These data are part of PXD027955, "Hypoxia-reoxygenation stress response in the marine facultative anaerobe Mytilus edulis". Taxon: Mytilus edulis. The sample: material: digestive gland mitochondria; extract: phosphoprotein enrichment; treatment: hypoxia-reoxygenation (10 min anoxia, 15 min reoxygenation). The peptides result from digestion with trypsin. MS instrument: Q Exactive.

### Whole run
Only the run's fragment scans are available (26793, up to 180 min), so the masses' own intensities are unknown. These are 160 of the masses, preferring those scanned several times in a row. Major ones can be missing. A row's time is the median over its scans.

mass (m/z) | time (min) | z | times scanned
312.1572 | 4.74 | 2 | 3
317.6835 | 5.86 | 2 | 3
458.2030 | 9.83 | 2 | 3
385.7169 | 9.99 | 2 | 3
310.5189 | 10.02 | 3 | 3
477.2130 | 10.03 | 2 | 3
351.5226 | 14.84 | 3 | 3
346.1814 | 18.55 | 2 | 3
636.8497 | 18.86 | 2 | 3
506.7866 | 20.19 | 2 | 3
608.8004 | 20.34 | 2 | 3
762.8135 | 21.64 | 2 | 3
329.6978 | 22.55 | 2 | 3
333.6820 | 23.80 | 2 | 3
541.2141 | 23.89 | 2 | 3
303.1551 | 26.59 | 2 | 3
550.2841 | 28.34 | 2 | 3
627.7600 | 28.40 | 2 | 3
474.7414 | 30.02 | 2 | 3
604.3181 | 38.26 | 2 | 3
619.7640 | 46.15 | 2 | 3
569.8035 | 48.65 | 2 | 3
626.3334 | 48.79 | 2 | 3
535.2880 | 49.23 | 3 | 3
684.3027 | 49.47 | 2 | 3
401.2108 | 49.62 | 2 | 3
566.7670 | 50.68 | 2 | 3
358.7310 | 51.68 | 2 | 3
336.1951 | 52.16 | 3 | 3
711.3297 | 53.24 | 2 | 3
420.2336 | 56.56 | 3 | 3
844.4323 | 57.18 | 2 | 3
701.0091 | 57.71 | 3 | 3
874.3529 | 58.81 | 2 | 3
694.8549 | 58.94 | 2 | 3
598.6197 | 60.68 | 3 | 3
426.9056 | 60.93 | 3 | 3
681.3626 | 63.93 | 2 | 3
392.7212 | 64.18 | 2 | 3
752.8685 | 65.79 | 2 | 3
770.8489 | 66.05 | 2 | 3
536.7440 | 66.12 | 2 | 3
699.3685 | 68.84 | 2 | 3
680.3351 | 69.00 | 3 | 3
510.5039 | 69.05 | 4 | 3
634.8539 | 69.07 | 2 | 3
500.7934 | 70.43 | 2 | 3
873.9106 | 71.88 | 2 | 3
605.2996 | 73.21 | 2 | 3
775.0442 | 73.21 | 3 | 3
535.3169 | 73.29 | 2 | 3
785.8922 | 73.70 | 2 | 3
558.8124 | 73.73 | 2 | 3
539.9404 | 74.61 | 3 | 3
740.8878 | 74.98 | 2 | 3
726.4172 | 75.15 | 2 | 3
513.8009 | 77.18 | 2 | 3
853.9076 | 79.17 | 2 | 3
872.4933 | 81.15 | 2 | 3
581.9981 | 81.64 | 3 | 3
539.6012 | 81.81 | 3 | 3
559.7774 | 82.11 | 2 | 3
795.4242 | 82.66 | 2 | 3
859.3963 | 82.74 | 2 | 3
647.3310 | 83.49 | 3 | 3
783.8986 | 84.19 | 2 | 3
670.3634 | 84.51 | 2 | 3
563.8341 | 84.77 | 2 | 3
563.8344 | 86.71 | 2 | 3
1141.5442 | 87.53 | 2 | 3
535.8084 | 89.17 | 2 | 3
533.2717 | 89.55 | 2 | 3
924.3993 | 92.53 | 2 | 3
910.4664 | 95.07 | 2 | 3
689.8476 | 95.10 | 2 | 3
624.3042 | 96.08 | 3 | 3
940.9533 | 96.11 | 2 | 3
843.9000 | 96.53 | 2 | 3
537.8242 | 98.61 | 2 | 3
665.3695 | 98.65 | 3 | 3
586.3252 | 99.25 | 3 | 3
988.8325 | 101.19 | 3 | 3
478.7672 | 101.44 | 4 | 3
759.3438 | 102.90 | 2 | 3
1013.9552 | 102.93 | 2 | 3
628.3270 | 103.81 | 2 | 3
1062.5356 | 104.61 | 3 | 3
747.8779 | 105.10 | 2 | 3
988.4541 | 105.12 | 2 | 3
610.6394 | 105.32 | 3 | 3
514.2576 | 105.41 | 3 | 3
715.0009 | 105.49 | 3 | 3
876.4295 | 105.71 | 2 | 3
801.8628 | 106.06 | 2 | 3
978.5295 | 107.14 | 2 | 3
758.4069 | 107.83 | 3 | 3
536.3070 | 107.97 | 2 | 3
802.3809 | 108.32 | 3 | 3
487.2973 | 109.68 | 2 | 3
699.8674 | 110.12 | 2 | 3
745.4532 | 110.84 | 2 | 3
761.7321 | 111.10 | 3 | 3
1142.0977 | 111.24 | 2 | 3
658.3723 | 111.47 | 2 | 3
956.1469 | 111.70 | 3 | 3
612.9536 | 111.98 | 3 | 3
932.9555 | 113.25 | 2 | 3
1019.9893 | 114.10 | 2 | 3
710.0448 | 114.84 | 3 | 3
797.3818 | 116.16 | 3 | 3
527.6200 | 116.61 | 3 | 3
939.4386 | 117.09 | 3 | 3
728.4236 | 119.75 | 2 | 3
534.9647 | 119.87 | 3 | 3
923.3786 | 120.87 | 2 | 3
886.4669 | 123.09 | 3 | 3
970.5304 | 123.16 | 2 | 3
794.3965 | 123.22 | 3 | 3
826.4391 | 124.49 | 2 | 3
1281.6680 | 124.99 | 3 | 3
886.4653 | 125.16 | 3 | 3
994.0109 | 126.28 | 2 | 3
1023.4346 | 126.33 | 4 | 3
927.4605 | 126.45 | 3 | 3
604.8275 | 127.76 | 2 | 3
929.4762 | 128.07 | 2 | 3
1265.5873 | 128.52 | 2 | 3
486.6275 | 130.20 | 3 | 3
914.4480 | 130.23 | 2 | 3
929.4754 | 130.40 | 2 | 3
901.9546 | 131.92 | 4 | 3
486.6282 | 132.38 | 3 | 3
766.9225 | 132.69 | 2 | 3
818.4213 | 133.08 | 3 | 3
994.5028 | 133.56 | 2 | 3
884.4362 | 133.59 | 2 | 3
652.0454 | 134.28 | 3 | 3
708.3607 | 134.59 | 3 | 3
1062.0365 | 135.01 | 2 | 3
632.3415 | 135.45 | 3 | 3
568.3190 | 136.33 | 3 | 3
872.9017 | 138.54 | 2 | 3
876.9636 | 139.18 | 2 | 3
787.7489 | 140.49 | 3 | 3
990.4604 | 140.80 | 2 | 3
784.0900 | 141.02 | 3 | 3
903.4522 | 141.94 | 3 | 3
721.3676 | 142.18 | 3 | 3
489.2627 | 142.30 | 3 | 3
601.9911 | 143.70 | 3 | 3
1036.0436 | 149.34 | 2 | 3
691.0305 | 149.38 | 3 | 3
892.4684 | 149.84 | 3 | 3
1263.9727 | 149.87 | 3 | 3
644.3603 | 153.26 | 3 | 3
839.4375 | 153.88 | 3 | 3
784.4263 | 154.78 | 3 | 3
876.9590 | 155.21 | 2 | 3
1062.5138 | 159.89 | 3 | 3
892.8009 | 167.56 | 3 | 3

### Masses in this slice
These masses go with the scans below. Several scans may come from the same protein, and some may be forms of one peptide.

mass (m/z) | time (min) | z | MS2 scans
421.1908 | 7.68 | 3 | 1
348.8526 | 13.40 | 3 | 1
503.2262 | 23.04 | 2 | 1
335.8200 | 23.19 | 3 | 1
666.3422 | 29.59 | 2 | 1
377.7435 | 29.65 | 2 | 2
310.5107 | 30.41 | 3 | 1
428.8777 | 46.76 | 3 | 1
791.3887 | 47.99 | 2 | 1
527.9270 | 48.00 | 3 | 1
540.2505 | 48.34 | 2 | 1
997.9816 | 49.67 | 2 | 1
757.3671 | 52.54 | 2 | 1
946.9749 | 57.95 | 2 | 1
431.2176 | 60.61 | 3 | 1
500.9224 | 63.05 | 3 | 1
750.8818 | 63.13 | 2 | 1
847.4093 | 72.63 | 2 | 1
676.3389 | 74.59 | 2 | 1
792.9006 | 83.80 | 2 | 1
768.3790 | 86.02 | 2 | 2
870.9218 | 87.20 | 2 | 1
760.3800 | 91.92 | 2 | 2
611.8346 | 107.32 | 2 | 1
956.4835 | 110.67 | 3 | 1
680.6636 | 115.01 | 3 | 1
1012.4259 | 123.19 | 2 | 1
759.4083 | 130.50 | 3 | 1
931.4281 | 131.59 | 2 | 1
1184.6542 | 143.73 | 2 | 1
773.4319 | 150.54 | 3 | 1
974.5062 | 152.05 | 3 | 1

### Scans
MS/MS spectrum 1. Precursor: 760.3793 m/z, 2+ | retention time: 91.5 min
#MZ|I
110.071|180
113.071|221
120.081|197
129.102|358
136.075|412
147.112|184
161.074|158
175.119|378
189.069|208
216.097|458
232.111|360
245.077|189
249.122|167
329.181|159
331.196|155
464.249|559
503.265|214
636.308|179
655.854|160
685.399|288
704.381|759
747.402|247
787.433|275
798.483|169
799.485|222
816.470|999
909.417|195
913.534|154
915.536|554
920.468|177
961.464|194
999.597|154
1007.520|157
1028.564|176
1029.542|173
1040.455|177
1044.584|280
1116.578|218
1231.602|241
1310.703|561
Possible peptides:
1) MTNEEVGPFVAGLR | strong, 90%
Protein: AUH (MEDL_12430, A0A8S3QPT5)
Peaks accounted for:
175.119 → y1
816.470 → y8
915.536 → y9
1044.584 → y10
120.081 → imm F

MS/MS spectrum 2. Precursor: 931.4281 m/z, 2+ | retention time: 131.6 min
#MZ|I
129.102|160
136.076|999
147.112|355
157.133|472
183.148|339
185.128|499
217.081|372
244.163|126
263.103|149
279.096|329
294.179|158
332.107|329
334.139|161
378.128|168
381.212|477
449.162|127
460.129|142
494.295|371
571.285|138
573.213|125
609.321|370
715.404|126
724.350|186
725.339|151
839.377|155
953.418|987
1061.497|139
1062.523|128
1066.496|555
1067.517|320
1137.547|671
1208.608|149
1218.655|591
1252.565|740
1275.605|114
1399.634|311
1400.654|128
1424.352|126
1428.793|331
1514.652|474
Possible peptides:
1) ALYDFDAINDDDLSFK | very strong, 99%
Protein: Tyrosine-protein kinase (MEDL_53516, A0A8S3U615)
Peaks accounted for:
147.112 → y1
294.179 → y2
381.212 → y3
494.295 → y4
609.321 → y5
724.350 → y6
839.377 → y7
953.418 → y8
1066.496 → y9
1137.547 → y10
1252.565 → y11
1399.634 → y12
1514.652 → y13
185.128 → b2
129.102 → y1-H2O
157.133 → a2
263.103 → int. DF
279.096 → int. YD
334.139 → int. FDA
378.128 → int. DFD
449.162 → int. DFDA
460.129 → int. NDDD
136.076 → imm Y

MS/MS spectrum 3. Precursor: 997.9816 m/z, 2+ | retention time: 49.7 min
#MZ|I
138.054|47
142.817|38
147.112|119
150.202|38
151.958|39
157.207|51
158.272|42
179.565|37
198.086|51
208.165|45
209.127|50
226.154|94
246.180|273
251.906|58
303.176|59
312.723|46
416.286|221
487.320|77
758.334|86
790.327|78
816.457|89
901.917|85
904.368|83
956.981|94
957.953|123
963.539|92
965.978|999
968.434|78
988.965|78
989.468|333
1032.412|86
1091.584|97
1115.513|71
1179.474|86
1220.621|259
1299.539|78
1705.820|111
Possible peptides:
1) KPGM(ox)TEDEQFNTNAGIVK | very strong, 99%
Protein: Malate dehydrogenase, mitochondrial (MEDL_62807, A0A8S3V8Q7)
Peaks accounted for:
147.112 → y1
246.180 → y2
416.286 → y4
487.320 → y5
816.457 → y8
1091.584 → y10
1220.621 → y11
226.154 → b2
904.368 → b8
790.327 → b14(2+)
209.127 → b2-NH3
968.434 → b9-CH4SO
965.978 → p-CH4SO(2+)
988.965 → p-H2O(2+)
989.468 → p-NH3(2+)

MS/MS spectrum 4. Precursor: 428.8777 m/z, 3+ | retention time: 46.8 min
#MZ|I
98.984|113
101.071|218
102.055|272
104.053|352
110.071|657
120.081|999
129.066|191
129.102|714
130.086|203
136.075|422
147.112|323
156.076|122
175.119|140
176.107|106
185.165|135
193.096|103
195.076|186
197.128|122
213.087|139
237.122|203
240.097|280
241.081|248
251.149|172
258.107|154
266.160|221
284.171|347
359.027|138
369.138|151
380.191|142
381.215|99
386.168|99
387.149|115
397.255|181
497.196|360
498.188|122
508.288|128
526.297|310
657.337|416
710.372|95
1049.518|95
Possible peptides:
1) QEEQIMELHK | very strong, 99%
Protein: FERM domain-containing protein 5,FERM domain-containing protein 3 (MEDL_68845, A0A8S3VIJ2)
Peaks accounted for:
147.112 → y1
284.171 → y2
397.255 → y3
526.297 → y4
657.337 → y5
258.107 → b2
387.149 → b3
129.102 → y1-H2O
130.086 → y1-NH3
266.160 → y2-H2O
508.288 → y4-H2O
240.097 → b2-H2O
241.081 → b2-NH3
369.138 → b3-H2O
497.196 → b4-H2O
101.071 → a1
251.149 → int. LH
380.191 → int. ELH
102.055 → imm E
104.053 → imm M
110.071 → imm H

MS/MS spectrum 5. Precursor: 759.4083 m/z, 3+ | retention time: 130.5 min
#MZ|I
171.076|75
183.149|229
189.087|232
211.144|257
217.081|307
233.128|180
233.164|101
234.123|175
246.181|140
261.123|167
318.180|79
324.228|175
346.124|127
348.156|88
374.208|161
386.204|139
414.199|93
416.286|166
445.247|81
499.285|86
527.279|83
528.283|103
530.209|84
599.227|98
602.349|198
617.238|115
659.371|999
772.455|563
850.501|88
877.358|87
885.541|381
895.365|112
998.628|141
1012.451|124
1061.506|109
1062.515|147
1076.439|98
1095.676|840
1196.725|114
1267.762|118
Possible peptides:
1) SEETTSPYLATPLLLGGEGIVK as its M+1 isotope | very strong, 99%
Protein: Malate dehydrogenase, mitochondrial (MEDL_62807, A0A8S3V8Q7)
Peaks accounted for:
246.181 → y2
416.286 → y4
602.349 → y6
659.371 → y7
772.455 → y8
885.541 → y9
998.628 → y10
1095.676 → y11
1196.725 → y12
1267.762 → y13
217.081 → b2
346.124 → b3
895.365 → b8
530.209 → b5-H2O
617.238 → b6-H2O
877.358 → b8-H2O
189.087 → a2
183.149 → int. PL-CO
211.144 → int. PL
233.128 → int. PY-CO
261.123 → int. PY
324.228 → int. PLL
348.156 → int. SPY
374.208 → int. PYL
445.247 → int. PYLA

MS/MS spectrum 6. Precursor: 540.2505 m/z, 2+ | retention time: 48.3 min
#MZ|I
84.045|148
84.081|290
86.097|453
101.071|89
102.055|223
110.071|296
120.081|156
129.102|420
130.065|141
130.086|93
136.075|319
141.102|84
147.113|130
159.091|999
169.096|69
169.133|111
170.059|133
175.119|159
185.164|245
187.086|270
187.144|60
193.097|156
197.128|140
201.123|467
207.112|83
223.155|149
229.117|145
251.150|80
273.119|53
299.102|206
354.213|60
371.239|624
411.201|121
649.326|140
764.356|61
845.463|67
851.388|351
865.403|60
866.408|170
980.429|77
Possible peptides:
1) VESDYDPVR | strong, 90%
Protein: ECE (MEDL_6329, A0A8S3QAV0)
Peaks accounted for:
175.119 → y1
371.239 → y3
649.326 → y5
764.356 → y6
851.388 → y7
980.429 → y8
229.117 → b2
354.213 → y3-NH3
201.123 → a2
84.045 → imm E-H2O
102.055 → imm E
136.075 → imm Y

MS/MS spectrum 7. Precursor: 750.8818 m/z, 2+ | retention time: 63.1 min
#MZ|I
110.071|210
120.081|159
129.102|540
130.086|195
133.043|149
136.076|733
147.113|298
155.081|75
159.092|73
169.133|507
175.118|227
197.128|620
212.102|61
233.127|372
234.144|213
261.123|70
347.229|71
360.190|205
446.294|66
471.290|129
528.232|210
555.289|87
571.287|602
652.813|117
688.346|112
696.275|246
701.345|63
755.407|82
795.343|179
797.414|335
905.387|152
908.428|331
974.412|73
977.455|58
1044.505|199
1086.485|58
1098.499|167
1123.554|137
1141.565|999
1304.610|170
Possible peptides:
1) VPYPGMTGHDVLSK | very strong, 99%
Protein: Tyrosine-protein kinase (MEDL_53516, A0A8S3U615)
Peaks accounted for:
147.113 → y1
234.144 → y2
347.229 → y3
446.294 → y4
755.407 → y7
1044.505 → y10
1141.565 → y11
571.287 → y11(2+)
1304.610 → y12
652.813 → y12(2+)
701.345 → y13(2+)
197.128 → b2
360.190 → b3
528.232 → b10(2+)
129.102 → y1-H2O
130.086 → y1-NH3
1123.554 → y11-H2O
169.133 → a2
155.081 → int. PG
233.127 → int. PY-CO
261.123 → int. PY
110.071 → imm H
136.076 → imm Y

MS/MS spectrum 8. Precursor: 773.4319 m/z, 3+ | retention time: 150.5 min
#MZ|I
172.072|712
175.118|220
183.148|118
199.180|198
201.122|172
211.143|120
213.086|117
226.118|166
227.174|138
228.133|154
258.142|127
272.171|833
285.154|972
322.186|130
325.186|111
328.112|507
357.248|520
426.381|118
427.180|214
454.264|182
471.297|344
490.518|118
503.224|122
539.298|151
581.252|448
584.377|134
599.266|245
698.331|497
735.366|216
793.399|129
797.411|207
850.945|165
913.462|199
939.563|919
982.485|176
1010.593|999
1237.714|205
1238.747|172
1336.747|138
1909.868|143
Possible peptides:
1) NGIPDDVTAVVNLAGANILNPLK | strong, 90%
Protein: K07071 (MEDL_22467, A0A8S3RI05)
Peaks accounted for:
357.248 → y3
471.297 → y4
584.377 → y5
939.563 → y9
1010.593 → y10
1237.714 → y12
172.072 → b2
285.154 → b3
982.485 → b10
454.264 → y4-NH3
183.148 → int. IP-CO
199.180 → int. IL-CO
201.122 → int. VT
211.143 → int. IP
213.086 → int. PD
227.174 → int. IL
228.133 → int. NL
325.186 → int. LNP
328.112 → int. PDD
427.180 → int. PDDV
599.266 → int. PDDVTA

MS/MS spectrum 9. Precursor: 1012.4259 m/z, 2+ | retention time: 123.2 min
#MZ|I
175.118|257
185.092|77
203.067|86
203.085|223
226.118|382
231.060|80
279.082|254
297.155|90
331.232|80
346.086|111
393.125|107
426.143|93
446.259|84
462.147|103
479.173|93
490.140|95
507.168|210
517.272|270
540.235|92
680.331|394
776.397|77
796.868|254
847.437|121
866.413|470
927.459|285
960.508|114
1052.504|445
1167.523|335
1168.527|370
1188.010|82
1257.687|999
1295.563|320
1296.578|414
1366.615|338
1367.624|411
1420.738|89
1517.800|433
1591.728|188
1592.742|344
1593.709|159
Possible peptides:
1) DDDSPQAQDWWYNVER | very strong, 99%
Protein: Tyrosine-protein kinase (MEDL_53516, A0A8S3U615)
Peaks accounted for:
175.118 → y1
517.272 → y4
680.331 → y5
866.413 → y6
1052.504 → y7
1167.523 → y8
1295.563 → y9
1366.615 → y10
1591.728 → y12
231.060 → b2
346.086 → b3
203.067 → a2
297.155 → int. PQA
1168.527 → y8 13C
1296.578 → y9 13C
1367.624 → y10 13C
1592.742 → y12 13C

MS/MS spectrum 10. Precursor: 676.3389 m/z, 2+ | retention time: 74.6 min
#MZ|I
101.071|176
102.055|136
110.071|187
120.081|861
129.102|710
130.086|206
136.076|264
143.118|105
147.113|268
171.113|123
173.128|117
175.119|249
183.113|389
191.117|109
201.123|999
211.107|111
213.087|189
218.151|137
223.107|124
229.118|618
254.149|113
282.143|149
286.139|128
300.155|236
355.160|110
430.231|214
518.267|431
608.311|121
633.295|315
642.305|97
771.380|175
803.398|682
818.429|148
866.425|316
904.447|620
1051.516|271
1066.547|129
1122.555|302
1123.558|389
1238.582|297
Possible peptides:
1) IGDSINETEFVK | strong, 90%
Protein: WFS1 (MEDL_56343, A0A8S3UPR6)
Peaks accounted for:
147.113 → y1
866.425 → y7
1066.547 → y9
1238.582 → y11
171.113 → b2
286.139 → b3
129.102 → y1-H2O
130.086 → y1-NH3
355.160 → b4-H2O
143.118 → a2
102.055 → imm E
120.081 → imm F
Probable second peptide in the scan: EVAFTGLDSAGQR [z=2] - y1 175.119, b2 229.118, b3 300.155, y5 518.267, y6 633.295, y8 803.398, y9 904.447, y10 1051.516, y11 1122.555

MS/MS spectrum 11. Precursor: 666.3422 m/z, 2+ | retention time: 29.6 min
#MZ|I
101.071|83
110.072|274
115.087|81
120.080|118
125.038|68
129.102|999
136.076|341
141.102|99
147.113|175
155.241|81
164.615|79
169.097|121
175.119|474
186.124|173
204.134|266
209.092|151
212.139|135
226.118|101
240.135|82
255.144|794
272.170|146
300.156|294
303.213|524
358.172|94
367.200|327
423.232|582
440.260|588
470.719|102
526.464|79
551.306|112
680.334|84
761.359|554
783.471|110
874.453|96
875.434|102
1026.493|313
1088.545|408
Possible peptides:
1) NKDVLPMDDKR as its M+1 isotope | very strong, 98%
Protein: protein-tyrosine-phosphatase (MEDL_32386, A0A8S3SAQ4)
Peaks accounted for:
175.119 → y1
303.213 → y2
761.359 → y6
874.453 → y7
1088.545 → y9
358.172 → b3
226.118 → b2-NH3

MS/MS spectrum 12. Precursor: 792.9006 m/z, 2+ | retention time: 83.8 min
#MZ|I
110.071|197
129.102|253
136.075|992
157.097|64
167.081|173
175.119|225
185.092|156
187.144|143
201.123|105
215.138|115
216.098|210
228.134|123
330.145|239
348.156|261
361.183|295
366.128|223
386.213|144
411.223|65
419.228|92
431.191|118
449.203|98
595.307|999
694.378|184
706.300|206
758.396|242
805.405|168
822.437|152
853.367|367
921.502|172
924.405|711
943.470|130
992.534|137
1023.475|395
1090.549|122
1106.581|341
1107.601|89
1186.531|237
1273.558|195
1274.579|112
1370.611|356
Possible peptides:
1) SDYINAVQVPSYTK | very strong, 99%
Protein: protein-tyrosine-phosphatase (MEDL_32386, A0A8S3SAQ4)
Peaks accounted for:
411.223 → y3
595.307 → y5
694.378 → y6
822.437 → y7
921.502 → y8
992.534 → y9
1106.581 → y10
366.128 → b3
129.102 → y1-H2O
805.405 → y7-NH3
330.145 → int. PSY-H2O
348.156 → int. PSY
449.203 → int. PSYT
136.075 → imm Y

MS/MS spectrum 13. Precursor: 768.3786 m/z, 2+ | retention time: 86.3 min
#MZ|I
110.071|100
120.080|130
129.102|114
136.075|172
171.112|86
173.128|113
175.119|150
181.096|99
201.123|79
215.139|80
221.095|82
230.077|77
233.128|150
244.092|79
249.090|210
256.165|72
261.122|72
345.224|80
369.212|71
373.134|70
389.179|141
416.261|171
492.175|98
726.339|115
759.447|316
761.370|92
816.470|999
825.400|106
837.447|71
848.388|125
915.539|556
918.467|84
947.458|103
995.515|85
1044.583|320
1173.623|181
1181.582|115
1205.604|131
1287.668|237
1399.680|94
Relative to scan 1, this peptide measures about 16.00 Da heavier. Shared peaks include that scan's y1, y8, y9 and y10.
Possible peptides:
1) M(ox)TNEEVGPFVAGLR | very strong, 99%
Protein: AUH (MEDL_12430, A0A8S3QPT5)
Peaks accounted for:
175.119 → y1
345.224 → y3
416.261 → y4
759.447 → y7
816.470 → y8
915.539 → y9
1044.583 → y10
1173.623 → y11
1287.668 → y12
249.090 → b2
492.175 → b4
221.095 → a2
171.112 → int. VA
244.092 → int. NE
373.134 → int. NEE
120.080 → imm F

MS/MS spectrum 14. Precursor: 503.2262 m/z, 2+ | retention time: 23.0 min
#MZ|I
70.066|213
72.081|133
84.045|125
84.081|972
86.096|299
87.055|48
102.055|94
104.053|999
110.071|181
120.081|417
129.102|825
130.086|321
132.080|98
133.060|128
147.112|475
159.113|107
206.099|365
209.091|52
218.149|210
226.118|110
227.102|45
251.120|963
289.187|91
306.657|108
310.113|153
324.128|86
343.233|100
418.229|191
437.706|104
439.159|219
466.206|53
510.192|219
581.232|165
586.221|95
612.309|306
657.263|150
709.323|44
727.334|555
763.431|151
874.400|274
Possible peptides:
1) MFDGHEAAK | very strong, 99%
Protein: AUH (MEDL_12430, A0A8S3QPT5)
Peaks accounted for:
147.112 → y1
218.149 → y2
289.187 → y3
418.229 → y4
612.309 → y6
306.657 → y6(2+)
727.334 → y7
874.400 → y8
437.706 → y8(2+)
129.102 → y1-H2O
130.086 → y1-NH3
709.323 → y7-H2O
251.120 → a2
310.113 → int. DGH
324.128 → int. GHE
439.159 → int. DGHE
84.045 → imm E-H2O
84.081 → imm K-NH3
102.055 → imm E
104.053 → imm M
110.071 → imm H
120.081 → imm F

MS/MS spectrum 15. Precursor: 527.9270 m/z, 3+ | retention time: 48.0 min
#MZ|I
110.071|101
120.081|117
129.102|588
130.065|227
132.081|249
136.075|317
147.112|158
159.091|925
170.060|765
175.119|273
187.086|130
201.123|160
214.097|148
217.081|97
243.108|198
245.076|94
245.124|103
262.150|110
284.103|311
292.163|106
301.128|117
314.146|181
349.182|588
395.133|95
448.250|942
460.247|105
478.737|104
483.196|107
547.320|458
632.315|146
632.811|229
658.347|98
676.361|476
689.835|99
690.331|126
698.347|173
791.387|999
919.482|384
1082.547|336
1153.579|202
Possible peptides:
1) WNQAYKDEVVSSR | very strong, 99%
Protein: K07071 (MEDL_22467, A0A8S3RI05)
Peaks accounted for:
175.119 → y1
262.150 → y2
349.182 → y3
448.250 → y4
547.320 → y5
676.361 → y6
919.482 → y8
460.247 → y8(2+)
1082.547 → y9
1153.579 → y10
698.347 → y12(2+)
301.128 → b2
791.387 → b6
245.124 → y2-NH3
658.347 → y6-H2O
632.315 → y11-H2O(2+)
632.811 → y11-NH3(2+)
689.835 → y12-NH3(2+)
284.103 → b2-NH3
483.196 → b4-NH3
217.081 → int. DE-CO
243.108 → int. NQ
245.076 → int. DE
292.163 → int. YK
314.146 → int. NQA
136.075 → imm Y
159.091 → imm W
690.331 → y12-NH3(2+) 13C

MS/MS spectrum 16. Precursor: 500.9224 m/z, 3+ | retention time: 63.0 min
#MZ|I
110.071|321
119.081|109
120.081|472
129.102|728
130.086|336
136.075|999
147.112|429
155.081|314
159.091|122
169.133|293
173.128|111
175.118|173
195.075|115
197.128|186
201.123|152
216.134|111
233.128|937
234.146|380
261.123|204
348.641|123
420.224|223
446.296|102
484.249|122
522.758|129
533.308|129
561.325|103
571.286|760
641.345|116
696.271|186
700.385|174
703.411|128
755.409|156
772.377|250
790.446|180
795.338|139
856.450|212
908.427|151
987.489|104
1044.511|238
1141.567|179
The same neutral mass as scan 7, in a different charge state and at about the same time. Shared peaks include scan 7's b2, y1, y2, y4, y7, y10, y11 and y11(2+).
Possible peptides:
1) VPYPGMTGHDVLSK | very strong, 99%
Protein: Tyrosine-protein kinase (MEDL_53516, A0A8S3U615)
Peaks accounted for:
147.112 → y1
234.146 → y2
446.296 → y4
561.325 → y5
755.409 → y7
856.450 → y8
987.489 → y9
1044.511 → y10
522.758 → y10(2+)
1141.567 → y11
571.286 → y11(2+)
197.128 → b2
129.102 → y1-H2O
130.086 → y1-NH3
216.134 → y2-H2O
169.133 → a2
155.081 → int. PG
173.128 → int. LS-CO
201.123 → int. LS
233.128 → int. PY-CO
261.123 → int. PY
110.071 → imm H
136.075 → imm Y

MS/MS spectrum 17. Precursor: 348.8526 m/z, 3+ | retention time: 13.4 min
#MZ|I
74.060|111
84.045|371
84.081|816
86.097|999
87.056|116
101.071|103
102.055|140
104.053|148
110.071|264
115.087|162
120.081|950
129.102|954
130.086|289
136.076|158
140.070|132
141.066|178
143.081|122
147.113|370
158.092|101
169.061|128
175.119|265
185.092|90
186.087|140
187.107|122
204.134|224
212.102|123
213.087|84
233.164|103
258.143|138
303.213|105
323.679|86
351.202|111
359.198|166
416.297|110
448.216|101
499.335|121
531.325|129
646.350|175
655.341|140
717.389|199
Possible peptides:
1) ANAAADDIKR | very strong, 99%
Protein: RDH12 (MEDL_53201, A0A8S3UEN6)
Peaks accounted for:
175.119 → y1
303.213 → y2
416.297 → y3
531.325 → y4
646.350 → y5
323.679 → y5(2+)
717.389 → y6
359.198 → y6(2+)
186.087 → b2
169.061 → b2-NH3
158.092 → a2
84.081 → imm K-NH3
86.097 → imm L/I
87.056 → imm N

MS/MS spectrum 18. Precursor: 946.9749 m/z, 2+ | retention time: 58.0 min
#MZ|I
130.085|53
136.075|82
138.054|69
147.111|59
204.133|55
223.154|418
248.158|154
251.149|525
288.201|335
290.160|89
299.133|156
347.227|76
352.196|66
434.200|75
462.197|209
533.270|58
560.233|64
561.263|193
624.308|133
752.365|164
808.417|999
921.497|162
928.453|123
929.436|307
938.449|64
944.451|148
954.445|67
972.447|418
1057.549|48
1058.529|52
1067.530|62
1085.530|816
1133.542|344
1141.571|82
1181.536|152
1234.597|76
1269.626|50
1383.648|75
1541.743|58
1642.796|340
Possible peptides:
1) HLTSGQQGYIPSNYVTK | very strong, 99%
Protein: Tyrosine-protein kinase (MEDL_53516, A0A8S3U615)
Peaks accounted for:
147.111 → y1
248.158 → y2
347.227 → y3
808.417 → y7
921.497 → y8
1141.571 → y10
1541.743 → y14
1642.796 → y15
251.149 → b2
352.196 → b3
624.308 → b6
752.365 → b7
972.447 → b9
1085.530 → b10
1269.626 → b12
1383.648 → b13
130.085 → y1-NH3
954.445 → b9-H2O
1067.530 → b10-H2O
223.154 → a2
944.451 → a9
938.449 → p-NH3(2+)
299.133 → int. PSN
462.197 → int. PSNY
561.263 → int. PSNYV
136.075 → imm Y

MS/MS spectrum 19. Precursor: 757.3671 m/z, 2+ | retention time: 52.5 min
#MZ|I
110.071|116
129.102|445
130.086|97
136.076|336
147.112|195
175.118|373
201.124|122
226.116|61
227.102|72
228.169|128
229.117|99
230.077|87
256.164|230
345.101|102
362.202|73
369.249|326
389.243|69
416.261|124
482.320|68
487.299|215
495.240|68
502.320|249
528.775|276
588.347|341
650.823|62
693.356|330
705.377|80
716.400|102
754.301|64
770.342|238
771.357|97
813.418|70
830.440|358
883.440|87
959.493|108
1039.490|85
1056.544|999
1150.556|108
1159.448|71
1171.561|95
Possible peptides:
1) IDNDPENQTAGLAR | very strong, 99%
Protein: RNF31 (MEDL_45456, A0A8S3TMZ0)
Peaks accounted for:
175.118 → y1
416.261 → y4
487.299 → y5
588.347 → y6
716.400 → y7
830.440 → y8
959.493 → y9
1056.544 → y10
528.775 → y10(2+)
1171.561 → y11
229.117 → b2
813.418 → y8-NH3
201.124 → a2
227.102 → int. PE
230.077 → int. DN
345.101 → int. DND

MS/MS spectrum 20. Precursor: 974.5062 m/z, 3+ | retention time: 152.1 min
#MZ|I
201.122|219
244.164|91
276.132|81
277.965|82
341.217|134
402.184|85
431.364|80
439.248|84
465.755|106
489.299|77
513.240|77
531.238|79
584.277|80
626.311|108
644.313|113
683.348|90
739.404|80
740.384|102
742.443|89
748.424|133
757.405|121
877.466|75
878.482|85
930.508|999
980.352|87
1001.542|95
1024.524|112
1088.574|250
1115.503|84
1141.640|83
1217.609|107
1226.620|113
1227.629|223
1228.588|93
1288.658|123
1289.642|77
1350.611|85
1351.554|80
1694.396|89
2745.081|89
Possible peptides:
1) ISSQDLLLSLASEFQAESAPALC(cam)AAVTK as its M+1 isotope | strong, 90%
Protein: IPO9 (MEDL_45274, A0A8S3TUW0)
Peaks accounted for:
489.299 → y5
930.508 → y9
465.755 → y9(2+)
1001.542 → y10
1088.574 → y11
1217.609 → y12
1288.658 → y13
201.122 → b2
531.238 → b5
644.313 → b6
757.405 → b7
1141.640 → b11
626.311 → b6-H2O
739.404 → b7-H2O
740.384 → b7-NH3
276.132 → int. FQ

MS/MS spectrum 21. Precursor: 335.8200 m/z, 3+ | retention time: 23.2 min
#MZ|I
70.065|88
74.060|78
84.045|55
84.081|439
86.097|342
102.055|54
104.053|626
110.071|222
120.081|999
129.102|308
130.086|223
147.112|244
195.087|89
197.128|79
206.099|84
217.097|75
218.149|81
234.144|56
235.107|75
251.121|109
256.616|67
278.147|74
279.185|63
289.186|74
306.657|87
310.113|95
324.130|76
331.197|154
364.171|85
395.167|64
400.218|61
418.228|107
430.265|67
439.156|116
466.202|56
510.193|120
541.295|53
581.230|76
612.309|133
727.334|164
The same neutral mass as scan 14, in a different charge state and at about the same time. Recurring here: scan 14's y1, y2, y3, y4, y6, y6(2+) and y7.
Possible peptides:
1) MFDGHEAAK | very strong, 99%
Protein: AUH (MEDL_12430, A0A8S3QPT5)
Peaks accounted for:
147.112 → y1
74.060 → y1(2+)
218.149 → y2
289.186 → y3
418.228 → y4
278.147 → y5(2+)
612.309 → y6
306.657 → y6(2+)
727.334 → y7
364.171 → y7(2+)
129.102 → y1-H2O
130.086 → y1-NH3
400.218 → y4-H2O
251.121 → a2
195.087 → int. GH
310.113 → int. DGH
324.130 → int. GHE
395.167 → int. GHEA
439.156 → int. DGHE
84.045 → imm E-H2O
84.081 → imm K-NH3
102.055 → imm E
104.053 → imm M
110.071 → imm H
120.081 → imm F

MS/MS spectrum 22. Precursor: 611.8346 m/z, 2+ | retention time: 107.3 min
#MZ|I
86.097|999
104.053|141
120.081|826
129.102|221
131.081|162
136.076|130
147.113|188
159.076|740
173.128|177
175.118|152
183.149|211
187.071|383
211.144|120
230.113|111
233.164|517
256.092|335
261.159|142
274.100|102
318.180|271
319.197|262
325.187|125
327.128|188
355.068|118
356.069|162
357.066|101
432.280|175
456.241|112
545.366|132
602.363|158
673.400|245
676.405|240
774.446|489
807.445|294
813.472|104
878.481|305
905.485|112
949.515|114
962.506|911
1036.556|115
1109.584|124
Possible peptides:
1) LFGMTALNLSR | very strong, 99%
Protein: Malate dehydrogenase, mitochondrial (MEDL_62807, A0A8S3V8Q7)
Peaks accounted for:
175.118 → y1
602.363 → y5
673.400 → y6
774.446 → y7
905.485 → y8
962.506 → y9
1109.584 → y10
261.159 → b2
318.180 → b3
233.164 → a2
86.097 → imm L/I
104.053 → imm M
120.081 → imm F
Probable second peptide in the scan: DASAAMMLLTAK [z=2] - y1 147.113, b2 187.071, y3 319.197, y4 432.280, y5 545.366, y6 676.405, y7 807.445, y8 878.481, y9 949.515, y10 1036.556

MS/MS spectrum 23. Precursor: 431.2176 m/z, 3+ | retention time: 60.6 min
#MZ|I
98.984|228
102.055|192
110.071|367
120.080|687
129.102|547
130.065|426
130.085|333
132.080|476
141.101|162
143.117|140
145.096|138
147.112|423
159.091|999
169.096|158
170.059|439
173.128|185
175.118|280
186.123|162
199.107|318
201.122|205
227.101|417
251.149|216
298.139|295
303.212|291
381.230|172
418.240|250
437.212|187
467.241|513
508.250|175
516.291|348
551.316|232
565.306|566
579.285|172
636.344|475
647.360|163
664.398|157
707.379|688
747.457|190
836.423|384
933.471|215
Possible peptides:
1) WTAPEAAFDRK | very strong, 99%
Protein: Tyrosine-protein kinase (MEDL_53516, A0A8S3U615)
Peaks accounted for:
147.112 → y1
303.212 → y2
418.240 → y3
565.306 → y4
636.344 → y5
707.379 → y6
836.423 → y7
933.471 → y8
467.241 → y8(2+)
129.102 → y1-H2O
130.085 → y1-NH3
141.101 → int. AP-CO
169.096 → int. AP
199.107 → int. PE-CO
227.101 → int. PE
298.139 → int. APE
102.055 → imm E
120.080 → imm F
159.091 → imm W

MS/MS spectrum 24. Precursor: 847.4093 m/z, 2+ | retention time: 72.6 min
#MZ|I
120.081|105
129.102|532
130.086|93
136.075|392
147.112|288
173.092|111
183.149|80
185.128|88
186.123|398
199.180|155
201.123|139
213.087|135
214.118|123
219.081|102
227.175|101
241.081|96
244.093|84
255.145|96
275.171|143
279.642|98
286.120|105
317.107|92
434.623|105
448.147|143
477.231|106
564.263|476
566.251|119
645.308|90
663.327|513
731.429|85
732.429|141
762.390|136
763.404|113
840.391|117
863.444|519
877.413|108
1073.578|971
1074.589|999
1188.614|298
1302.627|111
Possible peptides:
1) ATMSNDPITVVSSDGAK as its M+1 isotope | very strong, 98%
Protein: protein-tyrosine-phosphatase (MEDL_32386, A0A8S3SAQ4)
Peaks accounted for:
147.112 → y1
275.171 → y3
477.231 → y5
564.263 → y6
663.327 → y7
762.390 → y8
863.444 → y9
1073.578 → y11
1188.614 → y12
173.092 → b2
129.102 → y1-H2O
130.086 → y1-NH3
201.123 → y2-NH3
645.308 → y7-H2O
286.120 → b3-H2O
213.087 → int. DP
219.081 → int. MS
244.093 → int. DGA
317.107 → int. SND
448.147 → int. MSND
1074.589 → y11 13C

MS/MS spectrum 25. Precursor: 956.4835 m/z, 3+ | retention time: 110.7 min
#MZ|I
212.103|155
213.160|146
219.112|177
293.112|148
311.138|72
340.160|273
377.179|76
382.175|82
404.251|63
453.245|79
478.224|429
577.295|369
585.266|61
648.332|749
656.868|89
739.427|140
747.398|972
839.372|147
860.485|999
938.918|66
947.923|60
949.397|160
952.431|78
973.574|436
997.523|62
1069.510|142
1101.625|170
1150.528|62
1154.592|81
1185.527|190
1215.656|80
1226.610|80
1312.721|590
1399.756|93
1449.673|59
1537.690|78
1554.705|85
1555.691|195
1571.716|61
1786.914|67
Possible peptides: none found

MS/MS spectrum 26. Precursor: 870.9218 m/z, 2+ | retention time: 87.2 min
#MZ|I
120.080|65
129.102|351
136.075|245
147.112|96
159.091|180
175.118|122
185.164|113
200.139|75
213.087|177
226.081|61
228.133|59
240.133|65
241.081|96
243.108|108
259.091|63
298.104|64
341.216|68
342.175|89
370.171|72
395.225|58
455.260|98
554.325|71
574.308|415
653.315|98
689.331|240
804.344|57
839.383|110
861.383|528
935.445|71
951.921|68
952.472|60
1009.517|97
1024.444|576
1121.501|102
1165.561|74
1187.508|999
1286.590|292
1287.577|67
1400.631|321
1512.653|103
Possible peptides: unidentified

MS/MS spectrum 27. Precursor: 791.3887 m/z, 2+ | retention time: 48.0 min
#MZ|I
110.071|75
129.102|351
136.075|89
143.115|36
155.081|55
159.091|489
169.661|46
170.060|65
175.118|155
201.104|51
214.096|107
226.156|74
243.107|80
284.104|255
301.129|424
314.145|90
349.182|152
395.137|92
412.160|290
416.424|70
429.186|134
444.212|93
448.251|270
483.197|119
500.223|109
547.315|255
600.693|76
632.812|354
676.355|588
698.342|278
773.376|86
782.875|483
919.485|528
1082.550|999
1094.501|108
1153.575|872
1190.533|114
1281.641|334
Same neutral mass as scan 15, at another charge and at about the same time. The peaks in common include that scan's y3, y4, y5, y6, y8, y9, y10 and y12(2+).
Possible peptides:
1) WNQAYKDEVVSSR | very strong, 99%
Protein: K07071 (MEDL_22467, A0A8S3RI05)
Peaks accounted for:
175.118 → y1
349.182 → y3
448.251 → y4
547.315 → y5
676.355 → y6
919.485 → y8
1082.550 → y9
1153.575 → y10
1281.641 → y11
698.342 → y12(2+)
301.129 → b2
429.186 → b3
500.223 → b4
632.812 → y11-NH3(2+)
284.104 → b2-NH3
412.160 → b3-NH3
483.197 → b4-NH3
773.376 → b6-H2O
782.875 → p-NH3(2+)
243.107 → int. NQ
314.145 → int. NQA
136.075 → imm Y
159.091 → imm W

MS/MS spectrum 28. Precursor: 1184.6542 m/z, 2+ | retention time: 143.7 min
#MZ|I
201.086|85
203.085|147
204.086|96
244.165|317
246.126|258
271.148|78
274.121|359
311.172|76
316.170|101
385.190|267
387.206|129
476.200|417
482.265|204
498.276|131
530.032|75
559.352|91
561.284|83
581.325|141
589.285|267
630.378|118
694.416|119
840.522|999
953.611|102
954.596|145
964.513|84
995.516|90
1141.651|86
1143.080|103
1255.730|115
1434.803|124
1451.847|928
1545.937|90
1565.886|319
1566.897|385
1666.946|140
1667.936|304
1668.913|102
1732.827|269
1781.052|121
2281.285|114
Possible peptides:
1) AMIC(cam)IITNPVNSTLPLAAEVLK | very strong, 99%
Protein: Malate dehydrogenase, mitochondrial (MEDL_62807, A0A8S3V8Q7)
Peaks accounted for:
559.352 → y5
630.378 → y6
840.522 → y8
953.611 → y9
1255.730 → y12
1451.847 → y14
1565.886 → y15
1666.946 → y16
203.085 → b2
316.170 → b3
476.200 → b4
589.285 → b5
1434.803 → y14-NH3
201.086 → int. AE
246.126 → int. IC(cam)-CO
274.121 → int. IC(cam)
311.172 → int. NPV
387.206 → int. IC(cam)I
482.265 → int. PLAAE
1566.897 → y15 13C

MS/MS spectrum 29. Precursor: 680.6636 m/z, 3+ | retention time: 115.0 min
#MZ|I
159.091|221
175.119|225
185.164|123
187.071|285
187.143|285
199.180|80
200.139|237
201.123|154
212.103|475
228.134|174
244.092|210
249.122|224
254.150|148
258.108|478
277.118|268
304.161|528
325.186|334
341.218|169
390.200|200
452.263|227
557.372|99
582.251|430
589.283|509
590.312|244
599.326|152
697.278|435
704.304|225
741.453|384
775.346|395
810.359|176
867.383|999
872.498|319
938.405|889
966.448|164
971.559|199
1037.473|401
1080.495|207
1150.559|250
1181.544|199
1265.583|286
Possible peptides: no confident match
A peptide near this m/z would explain some peaks: ADALPNIYTNVGLDYDER [z=3] - y1 175.119, b2 187.071, b3 258.108, y2 304.161, y4 582.251, y5 697.278, y6 810.359, y7 867.383, y8 966.448, y9 1080.495, y10 1181.544

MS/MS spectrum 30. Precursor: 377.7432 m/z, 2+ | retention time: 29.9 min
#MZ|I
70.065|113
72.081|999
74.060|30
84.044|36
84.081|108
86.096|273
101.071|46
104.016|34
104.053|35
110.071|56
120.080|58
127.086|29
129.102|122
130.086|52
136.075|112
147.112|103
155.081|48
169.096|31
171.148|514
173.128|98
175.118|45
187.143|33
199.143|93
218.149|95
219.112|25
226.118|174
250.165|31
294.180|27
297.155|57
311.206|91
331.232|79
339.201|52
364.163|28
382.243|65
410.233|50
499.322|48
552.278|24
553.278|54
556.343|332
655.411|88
Possible peptides:
1) VVGPALAK | very strong, 99%
Protein: AUH (MEDL_12430, A0A8S3QPT5)
Peaks accounted for:
147.112 → y1
218.149 → y2
331.232 → y3
499.322 → y5
250.165 → y5(2+)
556.343 → y6
655.411 → y7
199.143 → b2
129.102 → y1-H2O
130.086 → y1-NH3
171.148 → a2
127.086 → int. GP-CO
155.081 → int. GP
169.096 → int. PA
226.118 → int. GPA
339.201 → int. GPAL
70.065 → imm P
72.081 → imm V
84.081 → imm K-NH3
86.096 → imm L/I

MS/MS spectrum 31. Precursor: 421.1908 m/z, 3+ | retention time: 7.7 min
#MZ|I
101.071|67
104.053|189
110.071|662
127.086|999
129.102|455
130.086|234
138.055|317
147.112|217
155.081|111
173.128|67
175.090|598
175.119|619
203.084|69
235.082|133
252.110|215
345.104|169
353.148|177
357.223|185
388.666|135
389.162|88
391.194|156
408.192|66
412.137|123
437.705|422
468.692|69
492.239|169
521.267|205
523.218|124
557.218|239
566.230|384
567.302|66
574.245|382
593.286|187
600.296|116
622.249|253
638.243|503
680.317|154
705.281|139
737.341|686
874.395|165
Possible peptides:
1) IC(cam)NHGSTTTDR | very strong, 99%
Protein: Ig-like domain-containing protein (MEDL_20310, A0A8S3RBK7)
Peaks accounted for:
175.119 → y1
391.194 → y3
492.239 → y4
593.286 → y5
680.317 → y6
737.341 → y7
874.395 → y8
437.705 → y8(2+)
566.230 → y10-NH3(2+)
412.137 → int. C(cam)NH
110.071 → imm H

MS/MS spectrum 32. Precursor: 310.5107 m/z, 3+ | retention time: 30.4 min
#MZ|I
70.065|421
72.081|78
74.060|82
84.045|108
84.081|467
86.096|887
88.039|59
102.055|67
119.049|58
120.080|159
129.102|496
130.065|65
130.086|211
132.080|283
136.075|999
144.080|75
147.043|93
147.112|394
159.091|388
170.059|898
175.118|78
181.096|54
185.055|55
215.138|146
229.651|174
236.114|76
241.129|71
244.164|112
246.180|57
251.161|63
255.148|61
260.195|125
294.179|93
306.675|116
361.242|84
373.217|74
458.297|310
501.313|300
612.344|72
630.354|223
Possible peptides:
1) WLETRPK | very strong, 99%
Protein: HPGDS (MEDL_51915, A0A8S3UA15)
Peaks accounted for:
147.112 → y1
74.060 → y1(2+)
244.164 → y2
501.313 → y4
251.161 → y4(2+)
630.354 → y5
129.102 → y1-H2O
130.086 → y1-NH3
612.344 → y5-H2O
306.675 → y5-H2O(2+)
70.065 → imm P
84.045 → imm E-H2O
84.081 → imm K-NH3
86.096 → imm L/I
102.055 → imm E
159.091 → imm W

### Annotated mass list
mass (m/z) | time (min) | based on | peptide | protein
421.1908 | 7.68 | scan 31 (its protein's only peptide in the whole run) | IC(cam)NHGSTTTDR | Ig-like domain-containing protein (A0A8S3RBK7) (rests on one peptide)
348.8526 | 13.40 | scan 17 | ANAAADDIKR | RDH12 (A0A8S3UEN6)
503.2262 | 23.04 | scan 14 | MFDGHEAAK | AUH (A0A8S3QPT5)
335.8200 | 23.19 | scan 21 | MFDGHEAAK | AUH (A0A8S3QPT5)
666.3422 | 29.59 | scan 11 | NKDVLPMDDKR as its M+1 isotope | protein-tyrosine-phosphatase (A0A8S3SAQ4)
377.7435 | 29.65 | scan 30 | VVGPALAK | AUH (A0A8S3QPT5)
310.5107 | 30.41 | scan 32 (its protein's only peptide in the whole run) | WLETRPK | HPGDS (A0A8S3UA15) (rests on one peptide)
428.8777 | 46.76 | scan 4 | QEEQIMELHK | FERM domain-containing protein 5,FERM domain-containing protein 3 (A0A8S3VIJ2)
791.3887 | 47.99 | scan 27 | WNQAYKDEVVSSR | K07071 (A0A8S3RI05)
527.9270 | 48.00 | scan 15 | WNQAYKDEVVSSR | K07071 (A0A8S3RI05)
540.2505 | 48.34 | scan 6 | VESDYDPVR | ECE (A0A8S3QAV0)
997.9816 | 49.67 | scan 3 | KPGM(ox)TEDEQFNTNAGIVK | Malate dehydrogenase, mitochondrial (A0A8S3V8Q7)
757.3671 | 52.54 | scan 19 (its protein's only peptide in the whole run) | IDNDPENQTAGLAR | RNF31 (A0A8S3TMZ0) (rests on one peptide)
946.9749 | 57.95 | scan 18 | HLTSGQQGYIPSNYVTK | Tyrosine-protein kinase (A0A8S3U615)
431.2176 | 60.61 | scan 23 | WTAPEAAFDRK | Tyrosine-protein kinase (A0A8S3U615)
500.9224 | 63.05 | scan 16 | VPYPGMTGHDVLSK | Tyrosine-protein kinase (A0A8S3U615)
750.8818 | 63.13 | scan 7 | VPYPGMTGHDVLSK | Tyrosine-protein kinase (A0A8S3U615)
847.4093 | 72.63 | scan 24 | ATMSNDPITVVSSDGAK as its M+1 isotope | protein-tyrosine-phosphatase (A0A8S3SAQ4)
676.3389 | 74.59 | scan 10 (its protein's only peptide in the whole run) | IGDSINETEFVK | WFS1 (A0A8S3UPR6) (rests on one peptide)
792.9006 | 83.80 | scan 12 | SDYINAVQVPSYTK | protein-tyrosine-phosphatase (A0A8S3SAQ4)
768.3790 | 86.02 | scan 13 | M(ox)TNEEVGPFVAGLR | AUH (A0A8S3QPT5)
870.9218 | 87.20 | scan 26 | unknown | -
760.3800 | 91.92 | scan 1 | MTNEEVGPFVAGLR | AUH (A0A8S3QPT5)
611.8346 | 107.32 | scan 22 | LFGMTALNLSR | Malate dehydrogenase, mitochondrial (A0A8S3V8Q7)
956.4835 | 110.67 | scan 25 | unknown | -
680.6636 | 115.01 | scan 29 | unknown | -
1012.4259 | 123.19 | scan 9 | DDDSPQAQDWWYNVER | Tyrosine-protein kinase (A0A8S3U615)
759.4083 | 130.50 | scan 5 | SEETTSPYLATPLLLGGEGIVK as its M+1 isotope | Malate dehydrogenase, mitochondrial (A0A8S3V8Q7)
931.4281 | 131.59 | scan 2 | ALYDFDAINDDDLSFK | Tyrosine-protein kinase (A0A8S3U615)
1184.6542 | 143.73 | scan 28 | AMIC(cam)IITNPVNSTLPLAAEVLK | Malate dehydrogenase, mitochondrial (A0A8S3V8Q7)
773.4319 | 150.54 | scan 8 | NGIPDDVTAVVNLAGANILNPLK | K07071 (A0A8S3RI05)
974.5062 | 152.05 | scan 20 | ISSQDLLLSLASEFQAESAPALC(cam)AAVTK as its M+1 isotope | IPO9 (A0A8S3TUW0)

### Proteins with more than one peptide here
- Scans 1, 13, 14, 21 and 30: 3 peptides of AUH (MEDL_12430, A0A8S3QPT5). These scans cover residues 189-202, 267-274 and 282-290 of its 362 residues.
- Scans 2, 7, 9, 16, 18 and 23: 5 peptides of Tyrosine-protein kinase (MEDL_53516, A0A8S3U615). These scans cover residues 61-76, 97-129, 400-410 and 545-558 of its 621 residues.
- Scans 3, 5, 22 and 28: 4 peptides of Malate dehydrogenase, mitochondrial (MEDL_62807, A0A8S3V8Q7). These scans cover residues 110-127, 140-161, 171-181 and 284-305 of its 341 residues.
- Scans 8, 15 and 27: 2 peptides of K07071 (MEDL_22467, A0A8S3RI05). These scans cover residues 47-69 and 71-83 of its 295 residues.
- Scans 11, 12 and 24: 3 peptides of protein-tyrosine-phosphatase (MEDL_32386, A0A8S3SAQ4). These scans cover residues 1122-1132, 1143-1156 and 1270-1286 of its 1338 residues.